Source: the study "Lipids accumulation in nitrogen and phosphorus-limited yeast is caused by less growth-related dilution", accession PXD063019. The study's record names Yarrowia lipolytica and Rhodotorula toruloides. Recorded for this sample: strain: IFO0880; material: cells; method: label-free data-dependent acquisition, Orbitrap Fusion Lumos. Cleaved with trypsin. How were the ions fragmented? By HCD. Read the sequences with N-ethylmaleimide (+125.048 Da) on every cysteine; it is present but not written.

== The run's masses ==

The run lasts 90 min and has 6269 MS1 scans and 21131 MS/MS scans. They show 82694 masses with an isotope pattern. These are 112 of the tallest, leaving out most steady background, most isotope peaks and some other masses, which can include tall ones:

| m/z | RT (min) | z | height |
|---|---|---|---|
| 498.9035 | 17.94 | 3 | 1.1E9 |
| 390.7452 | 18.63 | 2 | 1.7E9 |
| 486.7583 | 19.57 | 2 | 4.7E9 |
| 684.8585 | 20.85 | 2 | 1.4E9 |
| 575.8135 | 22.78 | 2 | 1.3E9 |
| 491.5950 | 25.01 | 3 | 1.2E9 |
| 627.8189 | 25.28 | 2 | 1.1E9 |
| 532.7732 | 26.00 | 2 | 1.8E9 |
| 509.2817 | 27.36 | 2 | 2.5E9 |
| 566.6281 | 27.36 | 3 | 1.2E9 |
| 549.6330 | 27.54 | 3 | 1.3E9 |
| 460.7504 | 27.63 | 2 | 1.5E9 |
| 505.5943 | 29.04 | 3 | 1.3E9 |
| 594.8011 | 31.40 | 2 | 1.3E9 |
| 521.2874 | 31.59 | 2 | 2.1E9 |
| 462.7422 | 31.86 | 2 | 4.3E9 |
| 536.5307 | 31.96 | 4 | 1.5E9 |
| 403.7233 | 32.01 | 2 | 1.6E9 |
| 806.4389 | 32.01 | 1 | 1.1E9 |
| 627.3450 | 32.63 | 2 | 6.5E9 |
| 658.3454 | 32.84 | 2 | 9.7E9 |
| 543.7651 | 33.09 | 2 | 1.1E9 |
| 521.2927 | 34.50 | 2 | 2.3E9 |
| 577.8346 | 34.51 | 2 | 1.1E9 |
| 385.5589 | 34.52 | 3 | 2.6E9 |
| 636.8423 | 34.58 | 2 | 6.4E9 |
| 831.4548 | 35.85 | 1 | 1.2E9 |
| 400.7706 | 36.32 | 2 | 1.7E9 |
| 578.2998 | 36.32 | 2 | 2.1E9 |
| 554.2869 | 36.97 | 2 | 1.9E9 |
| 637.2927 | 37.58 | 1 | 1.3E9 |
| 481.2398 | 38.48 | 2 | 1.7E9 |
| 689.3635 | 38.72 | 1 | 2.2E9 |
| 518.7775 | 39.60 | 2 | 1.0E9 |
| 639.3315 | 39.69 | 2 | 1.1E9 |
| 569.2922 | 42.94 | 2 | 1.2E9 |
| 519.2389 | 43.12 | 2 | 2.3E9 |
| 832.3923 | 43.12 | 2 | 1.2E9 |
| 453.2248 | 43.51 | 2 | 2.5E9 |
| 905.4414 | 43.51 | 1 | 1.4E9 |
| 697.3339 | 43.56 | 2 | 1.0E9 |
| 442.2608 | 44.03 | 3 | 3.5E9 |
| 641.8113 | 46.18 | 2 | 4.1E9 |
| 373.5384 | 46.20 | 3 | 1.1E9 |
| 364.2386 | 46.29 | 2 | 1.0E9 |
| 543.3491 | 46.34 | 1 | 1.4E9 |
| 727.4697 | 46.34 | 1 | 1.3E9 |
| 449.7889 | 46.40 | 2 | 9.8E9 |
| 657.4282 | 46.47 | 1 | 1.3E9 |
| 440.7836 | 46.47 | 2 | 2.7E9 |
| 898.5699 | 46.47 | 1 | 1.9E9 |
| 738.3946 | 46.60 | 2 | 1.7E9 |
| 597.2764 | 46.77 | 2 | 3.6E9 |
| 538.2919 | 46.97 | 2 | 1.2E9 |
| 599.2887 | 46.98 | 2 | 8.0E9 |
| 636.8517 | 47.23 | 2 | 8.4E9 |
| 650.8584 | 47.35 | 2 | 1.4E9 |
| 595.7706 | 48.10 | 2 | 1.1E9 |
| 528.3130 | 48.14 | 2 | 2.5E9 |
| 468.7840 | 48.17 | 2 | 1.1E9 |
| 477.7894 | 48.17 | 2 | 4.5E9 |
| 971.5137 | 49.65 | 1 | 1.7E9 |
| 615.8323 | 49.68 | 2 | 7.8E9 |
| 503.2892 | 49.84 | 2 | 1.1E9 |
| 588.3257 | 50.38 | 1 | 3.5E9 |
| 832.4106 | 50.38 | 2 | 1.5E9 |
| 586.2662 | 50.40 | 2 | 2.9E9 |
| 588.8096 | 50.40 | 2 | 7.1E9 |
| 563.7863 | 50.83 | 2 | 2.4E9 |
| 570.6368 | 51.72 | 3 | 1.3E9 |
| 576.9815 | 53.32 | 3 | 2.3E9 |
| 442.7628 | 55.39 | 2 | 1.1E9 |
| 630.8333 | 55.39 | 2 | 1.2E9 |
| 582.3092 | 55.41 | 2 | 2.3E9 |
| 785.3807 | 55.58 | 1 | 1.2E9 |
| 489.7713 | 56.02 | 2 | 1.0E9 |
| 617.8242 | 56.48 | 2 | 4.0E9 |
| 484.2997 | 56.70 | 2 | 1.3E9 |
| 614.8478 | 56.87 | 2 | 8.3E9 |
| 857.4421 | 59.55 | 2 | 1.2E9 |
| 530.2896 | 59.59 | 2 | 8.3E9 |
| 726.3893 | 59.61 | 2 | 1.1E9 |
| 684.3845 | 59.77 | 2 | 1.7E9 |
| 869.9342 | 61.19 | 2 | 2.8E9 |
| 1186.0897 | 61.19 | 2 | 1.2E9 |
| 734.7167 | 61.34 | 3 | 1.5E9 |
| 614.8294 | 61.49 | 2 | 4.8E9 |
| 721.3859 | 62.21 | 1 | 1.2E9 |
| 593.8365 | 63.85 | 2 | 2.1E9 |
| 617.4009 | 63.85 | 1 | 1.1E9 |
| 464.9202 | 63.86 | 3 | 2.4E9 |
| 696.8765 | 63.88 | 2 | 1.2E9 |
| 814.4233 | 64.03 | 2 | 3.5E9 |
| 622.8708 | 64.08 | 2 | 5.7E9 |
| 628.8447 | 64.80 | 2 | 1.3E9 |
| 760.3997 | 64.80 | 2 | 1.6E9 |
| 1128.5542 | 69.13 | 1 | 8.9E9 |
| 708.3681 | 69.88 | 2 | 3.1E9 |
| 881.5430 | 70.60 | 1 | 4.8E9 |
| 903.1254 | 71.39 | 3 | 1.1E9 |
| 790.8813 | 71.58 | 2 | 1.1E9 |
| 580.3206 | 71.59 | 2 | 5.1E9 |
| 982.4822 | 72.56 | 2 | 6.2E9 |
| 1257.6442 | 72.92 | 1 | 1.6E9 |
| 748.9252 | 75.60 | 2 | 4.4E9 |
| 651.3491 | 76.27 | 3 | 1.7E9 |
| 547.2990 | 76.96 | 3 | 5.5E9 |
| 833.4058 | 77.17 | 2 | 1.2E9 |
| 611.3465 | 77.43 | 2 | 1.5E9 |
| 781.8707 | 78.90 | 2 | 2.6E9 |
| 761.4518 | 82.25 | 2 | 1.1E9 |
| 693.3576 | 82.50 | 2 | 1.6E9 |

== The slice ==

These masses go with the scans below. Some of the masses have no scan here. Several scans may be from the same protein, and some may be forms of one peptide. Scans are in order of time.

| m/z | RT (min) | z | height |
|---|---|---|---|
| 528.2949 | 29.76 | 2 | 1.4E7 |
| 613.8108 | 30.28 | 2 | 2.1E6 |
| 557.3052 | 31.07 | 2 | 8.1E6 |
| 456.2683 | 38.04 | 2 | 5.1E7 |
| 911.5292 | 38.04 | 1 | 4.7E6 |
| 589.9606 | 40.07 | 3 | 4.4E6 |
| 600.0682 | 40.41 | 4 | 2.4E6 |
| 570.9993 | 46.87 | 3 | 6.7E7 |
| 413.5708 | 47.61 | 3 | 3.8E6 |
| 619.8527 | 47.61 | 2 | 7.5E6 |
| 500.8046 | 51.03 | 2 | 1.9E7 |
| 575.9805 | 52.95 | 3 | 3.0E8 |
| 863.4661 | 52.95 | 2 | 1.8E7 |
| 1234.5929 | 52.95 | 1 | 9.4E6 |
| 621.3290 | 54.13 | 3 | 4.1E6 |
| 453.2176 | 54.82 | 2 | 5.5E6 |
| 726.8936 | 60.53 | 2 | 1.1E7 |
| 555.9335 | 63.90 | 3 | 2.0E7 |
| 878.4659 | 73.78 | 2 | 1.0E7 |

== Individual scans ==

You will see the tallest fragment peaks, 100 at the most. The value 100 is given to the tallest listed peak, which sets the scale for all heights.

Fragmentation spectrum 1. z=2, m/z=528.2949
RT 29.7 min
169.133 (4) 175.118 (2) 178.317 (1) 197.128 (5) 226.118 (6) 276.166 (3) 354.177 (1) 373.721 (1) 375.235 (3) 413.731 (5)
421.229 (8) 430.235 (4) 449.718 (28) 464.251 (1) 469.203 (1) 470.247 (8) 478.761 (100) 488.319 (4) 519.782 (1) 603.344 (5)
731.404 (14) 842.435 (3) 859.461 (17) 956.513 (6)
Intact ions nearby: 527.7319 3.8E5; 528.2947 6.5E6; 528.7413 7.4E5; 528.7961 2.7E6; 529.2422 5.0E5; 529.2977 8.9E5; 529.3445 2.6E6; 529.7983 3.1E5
Assignment: VPQQDLVTR, almost certain
Labelled peaks:
478.761,y8^2
859.461,y7
731.404,y6
470.247,y8-NH3^2
421.229,y7-H2O^2
226.118,PQ internal
956.513,y8
603.344,y5
197.128,b2
169.133,a2
488.319,y4
430.235,y7^2
375.235,y3
276.166,y2
842.435,y7-NH3
175.118,y1
469.203,PQQD internal
519.782,prec-NH3^2
354.177,PQQ internal

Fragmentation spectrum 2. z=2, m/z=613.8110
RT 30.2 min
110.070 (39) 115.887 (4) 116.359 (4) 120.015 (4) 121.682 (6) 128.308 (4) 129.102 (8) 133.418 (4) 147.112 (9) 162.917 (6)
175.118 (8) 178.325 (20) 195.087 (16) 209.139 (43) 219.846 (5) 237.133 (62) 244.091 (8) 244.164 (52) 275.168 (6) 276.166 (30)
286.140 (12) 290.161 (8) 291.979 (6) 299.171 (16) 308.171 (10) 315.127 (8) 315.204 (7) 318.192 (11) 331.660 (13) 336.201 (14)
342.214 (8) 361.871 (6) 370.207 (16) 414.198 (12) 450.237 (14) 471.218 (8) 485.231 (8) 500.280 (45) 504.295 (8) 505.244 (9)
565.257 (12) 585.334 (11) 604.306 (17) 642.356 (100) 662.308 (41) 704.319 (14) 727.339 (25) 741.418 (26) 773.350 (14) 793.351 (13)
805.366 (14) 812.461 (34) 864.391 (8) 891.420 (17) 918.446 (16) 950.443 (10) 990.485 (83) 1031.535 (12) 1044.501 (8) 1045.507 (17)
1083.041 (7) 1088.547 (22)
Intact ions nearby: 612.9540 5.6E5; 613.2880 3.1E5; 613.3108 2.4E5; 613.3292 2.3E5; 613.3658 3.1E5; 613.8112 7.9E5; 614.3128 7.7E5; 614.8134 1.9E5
Assignment: HVVFEDPNAAK, more likely than not
Labelled peaks:
990.485,y9
237.133,b2
500.280,y5
209.139,a2
110.070,Imm-H
727.339,b6
891.420,y8
336.201,b3
318.192,b3-H2O
147.112,y1
505.244,b9^2
129.102,y1-H2O
Probable co-eluting peptide: HGLLTPESDTR (2+), giving y1 175.118, b2 195.087, y2 276.166, b3 308.171, y6 704.319, y7 805.366, y8 918.446, y9 1031.535, y10 1088.547

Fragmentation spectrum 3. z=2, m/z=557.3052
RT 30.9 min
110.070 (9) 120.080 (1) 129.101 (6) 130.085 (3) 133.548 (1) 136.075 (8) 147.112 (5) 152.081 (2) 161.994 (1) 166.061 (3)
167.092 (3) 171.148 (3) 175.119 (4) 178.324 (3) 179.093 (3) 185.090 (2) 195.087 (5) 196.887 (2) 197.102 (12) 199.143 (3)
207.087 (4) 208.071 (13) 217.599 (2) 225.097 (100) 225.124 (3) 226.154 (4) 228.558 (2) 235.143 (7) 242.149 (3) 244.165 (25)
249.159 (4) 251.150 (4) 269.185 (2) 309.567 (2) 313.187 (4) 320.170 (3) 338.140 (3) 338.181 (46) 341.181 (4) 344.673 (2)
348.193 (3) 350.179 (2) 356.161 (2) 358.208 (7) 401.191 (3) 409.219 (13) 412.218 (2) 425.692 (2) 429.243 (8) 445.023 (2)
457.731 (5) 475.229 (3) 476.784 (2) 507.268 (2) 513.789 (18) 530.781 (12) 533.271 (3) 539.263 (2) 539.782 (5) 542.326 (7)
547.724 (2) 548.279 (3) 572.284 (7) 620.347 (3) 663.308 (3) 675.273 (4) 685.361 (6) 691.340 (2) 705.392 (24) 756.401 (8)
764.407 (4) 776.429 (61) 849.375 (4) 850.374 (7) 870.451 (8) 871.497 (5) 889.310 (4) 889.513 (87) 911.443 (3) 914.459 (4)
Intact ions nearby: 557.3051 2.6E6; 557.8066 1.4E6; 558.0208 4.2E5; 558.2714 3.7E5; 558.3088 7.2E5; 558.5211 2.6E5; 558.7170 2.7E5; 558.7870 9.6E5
Assignment: SHLAYLANPK, almost certain
Labelled peaks:
225.097,b2
889.513,y8
776.429,y7
338.181,b3
244.165,y2
705.392,y6
513.789,y9^2
409.219,b4
197.102,a2
110.070,Imm-H
136.075,Imm-Y
756.401,b7
870.451,b8
429.243,y4
542.326,y5
572.284,b5
358.208,y3
685.361,b6
129.101,y1-H2O
147.112,y1
226.154,y2-H2O
341.181,y3-NH3
251.150,HL internal
207.087,b2-H2O
320.170,b3-H2O
348.193,LAY internal
130.085,y1-NH3
412.218,y4-NH3

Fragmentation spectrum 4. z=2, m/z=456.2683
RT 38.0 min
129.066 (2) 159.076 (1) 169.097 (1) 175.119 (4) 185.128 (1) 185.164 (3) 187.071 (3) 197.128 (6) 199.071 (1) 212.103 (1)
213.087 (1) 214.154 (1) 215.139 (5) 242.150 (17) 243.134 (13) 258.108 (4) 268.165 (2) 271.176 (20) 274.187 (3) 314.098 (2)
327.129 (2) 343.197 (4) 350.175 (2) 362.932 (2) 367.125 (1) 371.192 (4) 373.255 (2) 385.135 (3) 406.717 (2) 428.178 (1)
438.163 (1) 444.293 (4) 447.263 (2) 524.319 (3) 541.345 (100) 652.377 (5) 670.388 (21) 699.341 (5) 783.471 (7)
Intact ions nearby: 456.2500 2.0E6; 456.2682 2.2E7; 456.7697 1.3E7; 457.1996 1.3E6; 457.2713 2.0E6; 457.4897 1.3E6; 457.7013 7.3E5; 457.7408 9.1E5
Assignment: GALEPAVVR, almost certain
Labelled peaks:
541.345,y5
670.388,y6
271.176,y5^2
242.150,b3
243.134,LE internal
783.471,y7
215.139,LE-CO internal
652.377,y6-H2O
343.197,a4
371.192,b4
175.119,y1
444.293,y4
274.187,y2
524.319,y5-NH3
373.255,y3
129.066,b2
268.165,PAV internal
447.263,prec-H2O^2
169.097,PA internal
214.154,a3
185.128,AL internal

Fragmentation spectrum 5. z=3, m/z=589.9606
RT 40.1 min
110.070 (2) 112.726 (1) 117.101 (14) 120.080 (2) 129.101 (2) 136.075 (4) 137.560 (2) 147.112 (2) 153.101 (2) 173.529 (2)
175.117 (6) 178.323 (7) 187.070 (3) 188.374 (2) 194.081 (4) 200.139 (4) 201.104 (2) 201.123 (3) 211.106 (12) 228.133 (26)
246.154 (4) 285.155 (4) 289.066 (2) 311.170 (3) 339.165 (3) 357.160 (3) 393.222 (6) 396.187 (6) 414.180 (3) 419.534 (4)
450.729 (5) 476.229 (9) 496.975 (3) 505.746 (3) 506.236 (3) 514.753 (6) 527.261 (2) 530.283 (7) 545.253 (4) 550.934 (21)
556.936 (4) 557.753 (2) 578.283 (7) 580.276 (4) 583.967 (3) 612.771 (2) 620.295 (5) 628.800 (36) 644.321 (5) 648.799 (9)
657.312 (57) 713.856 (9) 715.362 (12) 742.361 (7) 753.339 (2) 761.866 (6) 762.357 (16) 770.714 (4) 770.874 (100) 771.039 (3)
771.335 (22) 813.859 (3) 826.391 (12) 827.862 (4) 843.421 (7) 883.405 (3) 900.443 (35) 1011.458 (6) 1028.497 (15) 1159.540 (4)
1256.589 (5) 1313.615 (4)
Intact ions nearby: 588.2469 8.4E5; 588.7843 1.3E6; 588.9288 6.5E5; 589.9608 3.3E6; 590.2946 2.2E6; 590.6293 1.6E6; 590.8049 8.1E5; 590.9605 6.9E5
Assignment: VQGGLGPMQGQANHFAR, almost certain
Labelled peaks:
770.874,y15^2
657.312,y12^2
628.800,y11^2
900.443,y8
228.133,b2
762.357,y15-NH3^2
1028.497,y9
715.362,y6
826.391,y7-NH3
211.106,b2-NH3
713.856,y13^2
648.799,y12-NH3^2
742.361,y14^2
530.283,y4
843.421,y7
514.753,y9^2
761.866,b15^2
175.117,y1
393.222,y3
1011.458,y9-NH3
644.321,y5
1256.589,y11
450.729,y8^2
620.295,y11-NH3^2
246.154,y2
285.155,b3
580.276,y10^2
1313.615,y12
556.936,y16^3
1159.540,y10
200.139,a2
506.236,y9-NH3^2
883.405,y8-NH3
583.967,prec-H2O^3
357.160,PMQ internal
414.180,GPMQ internal
753.339,b15-NH3^2
110.070,Imm-H
120.080,Imm-F

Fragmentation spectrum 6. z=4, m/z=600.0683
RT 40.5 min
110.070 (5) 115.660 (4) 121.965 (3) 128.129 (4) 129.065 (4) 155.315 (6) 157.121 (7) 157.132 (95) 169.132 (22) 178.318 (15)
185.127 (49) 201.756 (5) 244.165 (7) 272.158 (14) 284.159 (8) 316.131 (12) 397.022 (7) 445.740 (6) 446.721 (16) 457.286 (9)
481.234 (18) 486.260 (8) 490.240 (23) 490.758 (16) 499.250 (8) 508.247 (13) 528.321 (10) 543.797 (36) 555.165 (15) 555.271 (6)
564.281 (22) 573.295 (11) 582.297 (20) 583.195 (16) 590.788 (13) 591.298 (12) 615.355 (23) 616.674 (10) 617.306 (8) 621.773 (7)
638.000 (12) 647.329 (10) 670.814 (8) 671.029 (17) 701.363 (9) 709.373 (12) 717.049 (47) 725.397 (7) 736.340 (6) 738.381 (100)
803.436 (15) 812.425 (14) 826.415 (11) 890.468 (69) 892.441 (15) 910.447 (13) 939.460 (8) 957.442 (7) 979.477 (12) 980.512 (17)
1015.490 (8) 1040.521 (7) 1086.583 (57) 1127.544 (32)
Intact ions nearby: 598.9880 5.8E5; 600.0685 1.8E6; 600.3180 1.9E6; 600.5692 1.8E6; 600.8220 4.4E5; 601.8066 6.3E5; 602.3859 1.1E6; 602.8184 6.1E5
Assignment: ALSDVGRPLSPAM[+15.9949]PVSSTSAGRPK, almost certain
Labelled peaks:
738.381,y22^3
157.132,a2
890.468,y9
1086.583,y11
185.127,b2
543.797,y11^2
615.355,y6
671.029,y20^3
803.436,y8
272.158,b3
709.373,y21^3
638.000,y19^3
316.131,PAM[+15.9949] internal
647.329,b13-H2O^2
528.321,y5
457.286,y4
701.363,y14^2
486.260,b5
617.306,y12^2
284.159,PVS internal
244.165,y2
445.740,y9^2
129.065,AG internal

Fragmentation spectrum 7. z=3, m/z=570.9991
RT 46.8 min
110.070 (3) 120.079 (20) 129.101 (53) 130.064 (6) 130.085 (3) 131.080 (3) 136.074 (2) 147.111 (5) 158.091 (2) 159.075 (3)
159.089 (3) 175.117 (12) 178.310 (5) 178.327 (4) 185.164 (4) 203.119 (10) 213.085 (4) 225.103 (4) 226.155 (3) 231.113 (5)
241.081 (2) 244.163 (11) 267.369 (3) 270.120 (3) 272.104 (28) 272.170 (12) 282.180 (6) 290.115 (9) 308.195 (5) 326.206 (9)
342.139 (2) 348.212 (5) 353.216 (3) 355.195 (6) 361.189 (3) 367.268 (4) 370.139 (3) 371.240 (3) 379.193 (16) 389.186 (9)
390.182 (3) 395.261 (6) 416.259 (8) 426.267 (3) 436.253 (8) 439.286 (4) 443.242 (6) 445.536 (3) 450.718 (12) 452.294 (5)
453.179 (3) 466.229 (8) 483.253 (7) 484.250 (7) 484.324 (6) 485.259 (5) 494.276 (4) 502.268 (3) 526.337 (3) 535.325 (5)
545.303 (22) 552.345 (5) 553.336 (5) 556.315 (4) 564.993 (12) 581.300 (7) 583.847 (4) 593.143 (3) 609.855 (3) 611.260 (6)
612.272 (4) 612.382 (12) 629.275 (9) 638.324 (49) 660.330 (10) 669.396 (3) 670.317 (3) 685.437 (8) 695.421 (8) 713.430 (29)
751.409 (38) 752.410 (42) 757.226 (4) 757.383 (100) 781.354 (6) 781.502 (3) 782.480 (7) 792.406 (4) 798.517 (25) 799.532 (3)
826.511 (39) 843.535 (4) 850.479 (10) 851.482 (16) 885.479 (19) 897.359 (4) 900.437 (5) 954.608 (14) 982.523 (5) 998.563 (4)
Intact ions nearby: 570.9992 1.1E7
Assignment: RLTLQTIKPDEGLAR, almost certain
Labelled peaks:
757.383,y7
826.511,b7
713.430,b6
798.517,a7
545.303,y5
885.479,y8
379.193,y7^2
954.608,b8
175.117,y1
612.382,b5
564.993,prec-H2O^3
660.330,y6
685.437,a6
416.259,y4
695.421,b6-H2O
443.242,y8^2
484.324,b4
348.212,b6-H2O^2
998.563,y9
583.847,b10^2
526.337,b9^2
371.240,b3
158.091,y1-NH3
Probable co-eluting peptide: GTMVLGSGVYR (2+), giving b2 159.075, b3 290.115, b4 389.186, b5 502.268, y5 581.300, y6 638.324, y7 751.409, y8 850.479

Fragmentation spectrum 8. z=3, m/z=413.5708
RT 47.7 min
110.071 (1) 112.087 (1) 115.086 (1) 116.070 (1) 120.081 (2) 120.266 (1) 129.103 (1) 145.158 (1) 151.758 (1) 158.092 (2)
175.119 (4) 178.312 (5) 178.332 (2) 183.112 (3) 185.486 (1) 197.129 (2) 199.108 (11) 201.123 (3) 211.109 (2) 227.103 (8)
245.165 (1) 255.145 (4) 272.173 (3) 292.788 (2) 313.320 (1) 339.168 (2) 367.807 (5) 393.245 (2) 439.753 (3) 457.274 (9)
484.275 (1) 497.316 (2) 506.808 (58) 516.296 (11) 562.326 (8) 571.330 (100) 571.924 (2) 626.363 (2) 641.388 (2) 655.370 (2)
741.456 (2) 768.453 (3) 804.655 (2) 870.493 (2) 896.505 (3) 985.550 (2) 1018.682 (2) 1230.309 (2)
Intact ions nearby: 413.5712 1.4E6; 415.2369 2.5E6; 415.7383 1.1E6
Assignment: PEVQLRPFPR, almost certain
Labelled peaks:
571.330,y9^2
506.808,y8^2
199.108,a2
516.296,y4
457.274,y7^2
562.326,y9-H2O^2
227.103,b2
175.119,y1
255.145,y2-NH3
272.173,y2
768.453,y6-NH3
655.370,y5-NH3
120.081,Imm-F
393.245,y6^2
158.092,y1-NH3
484.275,b8^2
112.087,Imm-R-NH3

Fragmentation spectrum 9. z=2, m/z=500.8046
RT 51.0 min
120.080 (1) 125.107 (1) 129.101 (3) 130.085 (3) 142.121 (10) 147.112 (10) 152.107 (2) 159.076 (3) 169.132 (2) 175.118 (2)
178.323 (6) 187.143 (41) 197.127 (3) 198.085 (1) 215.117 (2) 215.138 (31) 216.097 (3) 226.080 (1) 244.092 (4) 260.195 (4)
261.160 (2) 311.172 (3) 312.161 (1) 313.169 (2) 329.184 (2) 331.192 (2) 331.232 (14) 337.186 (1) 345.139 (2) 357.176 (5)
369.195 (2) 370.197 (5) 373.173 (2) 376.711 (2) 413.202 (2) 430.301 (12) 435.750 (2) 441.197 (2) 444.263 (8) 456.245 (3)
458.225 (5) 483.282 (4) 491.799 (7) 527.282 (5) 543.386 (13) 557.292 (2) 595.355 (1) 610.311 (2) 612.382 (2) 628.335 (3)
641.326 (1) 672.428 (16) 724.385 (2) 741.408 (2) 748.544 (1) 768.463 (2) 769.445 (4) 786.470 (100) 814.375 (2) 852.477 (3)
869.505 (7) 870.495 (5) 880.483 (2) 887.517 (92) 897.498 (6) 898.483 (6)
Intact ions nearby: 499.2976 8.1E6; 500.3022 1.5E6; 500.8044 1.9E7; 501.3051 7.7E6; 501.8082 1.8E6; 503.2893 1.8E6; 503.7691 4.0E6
Assignment: ITNELVALK, almost certain
Labelled peaks:
786.470,y7
887.517,y8
187.143,a2
215.138,b2
672.428,y6
331.232,y3
543.386,y5
430.301,y4
147.112,y1
444.263,y8^2
869.505,y8-H2O
491.799,prec-H2O^2
870.495,y8-NH3
458.225,b4
357.176,NEL internal
244.092,NE internal
769.445,y7-NH3
260.195,y2
130.085,y1-NH3
197.127,b2-H2O
311.172,b3-H2O
456.245,NELV internal
129.101,y1-H2O
216.097,TN internal
741.408,b7
724.385,b7-NH3
329.184,b3
345.139,TNE internal
435.750,y8-NH3^2
441.197,b4-NH3
768.463,y7-H2O
226.080,NE-H2O internal
198.085,TN-H2O internal

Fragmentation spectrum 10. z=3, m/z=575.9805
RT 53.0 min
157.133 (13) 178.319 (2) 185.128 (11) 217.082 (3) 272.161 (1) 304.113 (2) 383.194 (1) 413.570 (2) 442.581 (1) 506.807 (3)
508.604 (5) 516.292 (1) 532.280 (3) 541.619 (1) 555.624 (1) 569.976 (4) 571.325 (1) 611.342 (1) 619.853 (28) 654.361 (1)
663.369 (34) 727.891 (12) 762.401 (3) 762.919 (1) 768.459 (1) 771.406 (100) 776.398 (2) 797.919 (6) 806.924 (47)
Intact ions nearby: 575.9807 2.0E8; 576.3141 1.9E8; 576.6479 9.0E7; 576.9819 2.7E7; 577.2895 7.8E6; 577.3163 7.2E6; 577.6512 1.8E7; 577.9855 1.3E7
Against scan 8, the neutral mass is about 487.23 Da heavier. Recurring here: scan 8's y4, y8^2 and y9^2. Shifted by that mass, divided by the ion's charge: scan 8's b8^2 to 727.891 (b13^2 here).
Assignment: IASESPEVQLRPFPR, almost certain
Labelled peaks:
771.406,y13^2
806.924,y14^2
663.369,y11^2
619.853,y10^2
157.133,a2
727.891,b13^2
185.128,b2
797.919,y14-H2O^2
569.976,prec-H2O^3
506.807,y8^2
762.401,y13-H2O^2
217.082,SE internal
776.398,b14^2
304.113,SES internal
516.292,y4
272.161,b3
383.194,b4-H2O
611.342,y10-NH3^2
654.361,b12^2
571.325,y9^2
768.459,y6-NH3

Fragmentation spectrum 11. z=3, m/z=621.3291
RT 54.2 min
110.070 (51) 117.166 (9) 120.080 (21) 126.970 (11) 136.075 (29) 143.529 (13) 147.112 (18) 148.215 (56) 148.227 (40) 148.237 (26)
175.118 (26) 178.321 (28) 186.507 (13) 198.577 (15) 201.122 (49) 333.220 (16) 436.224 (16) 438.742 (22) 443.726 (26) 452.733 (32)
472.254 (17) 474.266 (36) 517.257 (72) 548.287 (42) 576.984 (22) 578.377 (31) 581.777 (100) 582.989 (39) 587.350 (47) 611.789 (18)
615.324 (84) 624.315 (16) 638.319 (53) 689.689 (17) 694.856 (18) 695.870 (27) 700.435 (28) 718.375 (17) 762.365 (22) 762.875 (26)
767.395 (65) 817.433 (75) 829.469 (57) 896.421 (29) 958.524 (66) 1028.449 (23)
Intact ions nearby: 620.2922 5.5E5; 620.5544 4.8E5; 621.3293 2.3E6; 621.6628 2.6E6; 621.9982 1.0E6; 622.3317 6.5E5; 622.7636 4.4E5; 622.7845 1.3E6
Assignment: DLSRPPTHEELLEGLR, almost certain
Labelled peaks:
581.777,b10^2
615.324,prec-H2O^3
817.433,y14^2
517.257,b9^2
958.524,y8
767.395,b7
829.469,y7
638.319,b11^2
110.070,Imm-H
201.122,a2
587.350,y5
548.287,y9^2
582.989,y15^3
474.266,y4
452.733,b8^2
700.435,y6
695.870,y12^2
175.118,y1
443.726,b8-H2O^2
694.856,b12^2
472.254,b4

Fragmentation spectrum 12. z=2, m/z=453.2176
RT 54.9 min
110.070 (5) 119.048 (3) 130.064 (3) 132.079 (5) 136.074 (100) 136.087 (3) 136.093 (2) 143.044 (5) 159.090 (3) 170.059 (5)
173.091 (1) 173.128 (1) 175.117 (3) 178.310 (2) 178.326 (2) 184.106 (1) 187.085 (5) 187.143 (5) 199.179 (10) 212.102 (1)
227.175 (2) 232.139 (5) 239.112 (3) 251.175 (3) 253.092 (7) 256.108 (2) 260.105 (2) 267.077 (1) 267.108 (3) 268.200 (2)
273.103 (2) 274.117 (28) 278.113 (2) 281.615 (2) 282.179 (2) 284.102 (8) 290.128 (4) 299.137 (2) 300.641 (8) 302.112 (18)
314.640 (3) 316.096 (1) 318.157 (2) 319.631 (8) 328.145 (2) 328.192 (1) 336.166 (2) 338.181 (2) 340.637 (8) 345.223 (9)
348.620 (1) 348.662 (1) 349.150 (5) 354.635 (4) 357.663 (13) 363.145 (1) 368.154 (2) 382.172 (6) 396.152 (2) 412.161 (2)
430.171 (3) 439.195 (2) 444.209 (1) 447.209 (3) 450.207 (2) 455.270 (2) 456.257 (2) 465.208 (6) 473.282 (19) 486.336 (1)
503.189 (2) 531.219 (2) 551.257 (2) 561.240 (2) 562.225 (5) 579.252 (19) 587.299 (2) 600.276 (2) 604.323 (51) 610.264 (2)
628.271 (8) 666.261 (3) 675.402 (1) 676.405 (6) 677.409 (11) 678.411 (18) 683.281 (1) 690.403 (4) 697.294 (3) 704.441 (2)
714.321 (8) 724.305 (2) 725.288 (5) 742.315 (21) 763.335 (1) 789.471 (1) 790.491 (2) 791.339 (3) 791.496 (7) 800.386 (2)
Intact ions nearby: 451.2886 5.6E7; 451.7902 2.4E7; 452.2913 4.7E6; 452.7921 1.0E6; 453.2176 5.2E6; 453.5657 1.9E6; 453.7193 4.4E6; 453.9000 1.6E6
Assignment: DWMQIGR, more likely than not
Labelled peaks:
604.323,y5
274.117,a2
473.282,y4
302.112,b2
345.223,y3
284.102,b2-H2O
232.139,y2
175.117,y1
159.090,Imm-W
456.257,y4-NH3
455.270,y4-H2O
587.299,y5-NH3
444.209,prec-H2O^2

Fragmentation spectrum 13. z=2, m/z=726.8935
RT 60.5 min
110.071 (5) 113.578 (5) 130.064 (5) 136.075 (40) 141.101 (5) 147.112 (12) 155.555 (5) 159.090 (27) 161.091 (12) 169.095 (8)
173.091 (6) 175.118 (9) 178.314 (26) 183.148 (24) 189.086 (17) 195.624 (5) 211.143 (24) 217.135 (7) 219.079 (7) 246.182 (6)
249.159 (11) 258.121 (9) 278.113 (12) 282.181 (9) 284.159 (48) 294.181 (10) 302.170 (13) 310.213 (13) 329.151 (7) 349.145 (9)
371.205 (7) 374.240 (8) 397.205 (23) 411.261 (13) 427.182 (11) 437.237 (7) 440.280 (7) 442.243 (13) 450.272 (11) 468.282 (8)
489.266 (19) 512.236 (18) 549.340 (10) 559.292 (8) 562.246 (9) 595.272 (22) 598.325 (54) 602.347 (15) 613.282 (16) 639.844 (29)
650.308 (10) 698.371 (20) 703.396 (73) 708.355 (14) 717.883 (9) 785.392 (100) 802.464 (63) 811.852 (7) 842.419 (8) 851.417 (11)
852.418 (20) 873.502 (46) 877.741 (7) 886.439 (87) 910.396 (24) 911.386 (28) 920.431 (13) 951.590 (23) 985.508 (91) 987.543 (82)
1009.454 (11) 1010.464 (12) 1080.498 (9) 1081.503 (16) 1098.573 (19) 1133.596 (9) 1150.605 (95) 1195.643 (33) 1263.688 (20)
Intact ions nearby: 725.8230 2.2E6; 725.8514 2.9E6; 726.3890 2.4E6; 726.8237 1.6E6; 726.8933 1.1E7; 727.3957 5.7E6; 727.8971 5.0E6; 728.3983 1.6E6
Assignment: VGTPIVTPEPTWR, highly likely
Labelled peaks:
785.392,y6
985.508,y8
886.439,y7
598.325,y10^2
1195.643,y10
639.844,y11-H2O^2
159.090,Imm-W
310.213,PIV internal
411.261,TPIV internal
450.272,b5-H2O
549.340,b6-H2O
175.118,y1
717.883,prec-H2O^2
559.292,y4
468.282,b5
Probable co-eluting peptide: TSIYNAVTLDQVK (2+), giving y1 147.112, b2 189.086, y2 246.182, b3 302.170, y3 374.240, y4 489.266, y5 602.347, b6 650.308, y6 703.396, y7 802.464, y8 873.502, y9 987.543, y10 1150.605, y11 1263.688

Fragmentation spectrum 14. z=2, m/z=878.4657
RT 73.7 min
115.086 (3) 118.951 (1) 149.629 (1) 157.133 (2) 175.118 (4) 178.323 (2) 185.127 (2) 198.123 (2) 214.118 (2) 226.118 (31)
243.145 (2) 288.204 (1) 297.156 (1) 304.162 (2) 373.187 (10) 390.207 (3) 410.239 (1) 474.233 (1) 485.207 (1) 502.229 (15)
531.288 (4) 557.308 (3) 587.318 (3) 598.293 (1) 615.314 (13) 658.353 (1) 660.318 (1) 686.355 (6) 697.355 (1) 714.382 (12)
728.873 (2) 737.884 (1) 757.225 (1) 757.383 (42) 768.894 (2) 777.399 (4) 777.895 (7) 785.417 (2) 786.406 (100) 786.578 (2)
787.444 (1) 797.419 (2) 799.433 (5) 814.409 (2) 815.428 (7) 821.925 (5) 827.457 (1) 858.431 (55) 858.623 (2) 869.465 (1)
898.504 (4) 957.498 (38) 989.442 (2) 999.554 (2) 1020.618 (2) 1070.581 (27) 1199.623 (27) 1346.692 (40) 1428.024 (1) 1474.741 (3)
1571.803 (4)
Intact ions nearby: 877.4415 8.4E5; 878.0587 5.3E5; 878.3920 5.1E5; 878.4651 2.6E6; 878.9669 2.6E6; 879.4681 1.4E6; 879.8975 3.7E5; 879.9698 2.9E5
Assignment: LAPQFELVTPENIER, almost certain
Labelled peaks:
786.406,y13^2
858.431,y7
757.383,y6
1346.692,y11
957.498,y8
226.118,PQ internal
1070.581,y9
1199.623,y10
502.229,PQFE internal
615.314,PQFEL internal
714.382,PQFELV internal
373.187,PQF internal
777.895,y13-NH3^2
686.355,b6
799.433,b7
821.925,y14^2
777.399,y13-H2O^2
898.504,b8
175.118,y1
1571.803,y13
531.288,y4
557.308,b5
1474.741,y12
999.554,b9
198.123,PQ-CO internal
728.873,y12-H2O^2
185.127,b2
157.133,a2
304.162,y2
410.239,b4
869.465,prec-H2O^2
737.884,y12^2
297.156,APQ internal
658.353,a6

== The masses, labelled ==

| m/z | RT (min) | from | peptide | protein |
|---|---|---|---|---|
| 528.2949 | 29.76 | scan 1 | VPQQDLVTR | Glutathione S-transferase, C-terminal-like protein (A0A2T0AI77) |
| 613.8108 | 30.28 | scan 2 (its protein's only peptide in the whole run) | HVVFEDPNAAK (uncertain) | MMM1, if the peptide is right (rests on one peptide) |
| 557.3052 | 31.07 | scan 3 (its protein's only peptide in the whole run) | SHLAYLANPK | RHTO0S02e11584g1_1 (A0A061AJ67) (rests on one peptide) |
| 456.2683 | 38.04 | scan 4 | GALEPAVVR | cyclin-dependent kinase (A0A0K3CJ54) |
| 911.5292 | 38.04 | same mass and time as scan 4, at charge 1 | GALEPAVVR | cyclin-dependent kinase (A0A0K3CJ54) |
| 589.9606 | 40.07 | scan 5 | VQGGLGPMQGQANHFAR | Glutathione S-transferase, C-terminal-like protein (A0A2T0AI77) |
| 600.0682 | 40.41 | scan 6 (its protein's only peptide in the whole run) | ALSDVGRPLSPAM[+15.9949]PVSSTSAGRPK | Uncharacterized protein (A0A2T0A4H2) (rests on one peptide) |
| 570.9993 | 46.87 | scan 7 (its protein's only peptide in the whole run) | RLTLQTIKPDEGLAR | Uncharacterized protein (A0A2T0AAW8) (rests on one peptide) |
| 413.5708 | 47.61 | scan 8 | PEVQLRPFPR | cyclin-dependent kinase (A0A0K3CJ54) |
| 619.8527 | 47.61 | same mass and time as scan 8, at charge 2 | PEVQLRPFPR | cyclin-dependent kinase (A0A0K3CJ54) |
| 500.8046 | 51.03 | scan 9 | ITNELVALK | cyclin-dependent kinase (A0A0K3CJ54) |
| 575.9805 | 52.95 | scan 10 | IASESPEVQLRPFPR | cyclin-dependent kinase (A0A0K3CJ54) |
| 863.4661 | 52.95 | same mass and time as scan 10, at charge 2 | IASESPEVQLRPFPR | cyclin-dependent kinase (A0A0K3CJ54) |
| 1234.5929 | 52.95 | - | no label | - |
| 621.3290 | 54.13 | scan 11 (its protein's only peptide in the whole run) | DLSRPPTHEELLEGLR | Uncharacterized protein (A0A1D8NB80) (rests on one peptide) |
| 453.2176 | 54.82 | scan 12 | DWMQIGR (uncertain) | B-related factor 1 (A0A0K3C8N2), if the peptide is right |
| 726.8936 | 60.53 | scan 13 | VGTPIVTPEPTWR | B-related factor 1 (A0A0K3C8N2) |
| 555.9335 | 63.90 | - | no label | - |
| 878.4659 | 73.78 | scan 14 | LAPQFELVTPENIER | RRM domain-containing protein (A0A0K3CEX8) |

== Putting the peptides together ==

- Scans 1 and 5: 2 peptides of Glutathione S-transferase, C-terminal-like protein (AAT19DRAFT_8789, A0A2T0AI77). These scans cover residues 131-147 and 232-240 of its 271 residues.
- Scans 4, 8, 9 and 10: 4 peptides of cyclin-dependent kinase (FGENESH: predicted gene_8.398, A0A0K3CJ54). These scans cover residues 24-32, 96-104 and 229-243 of its 328 residues.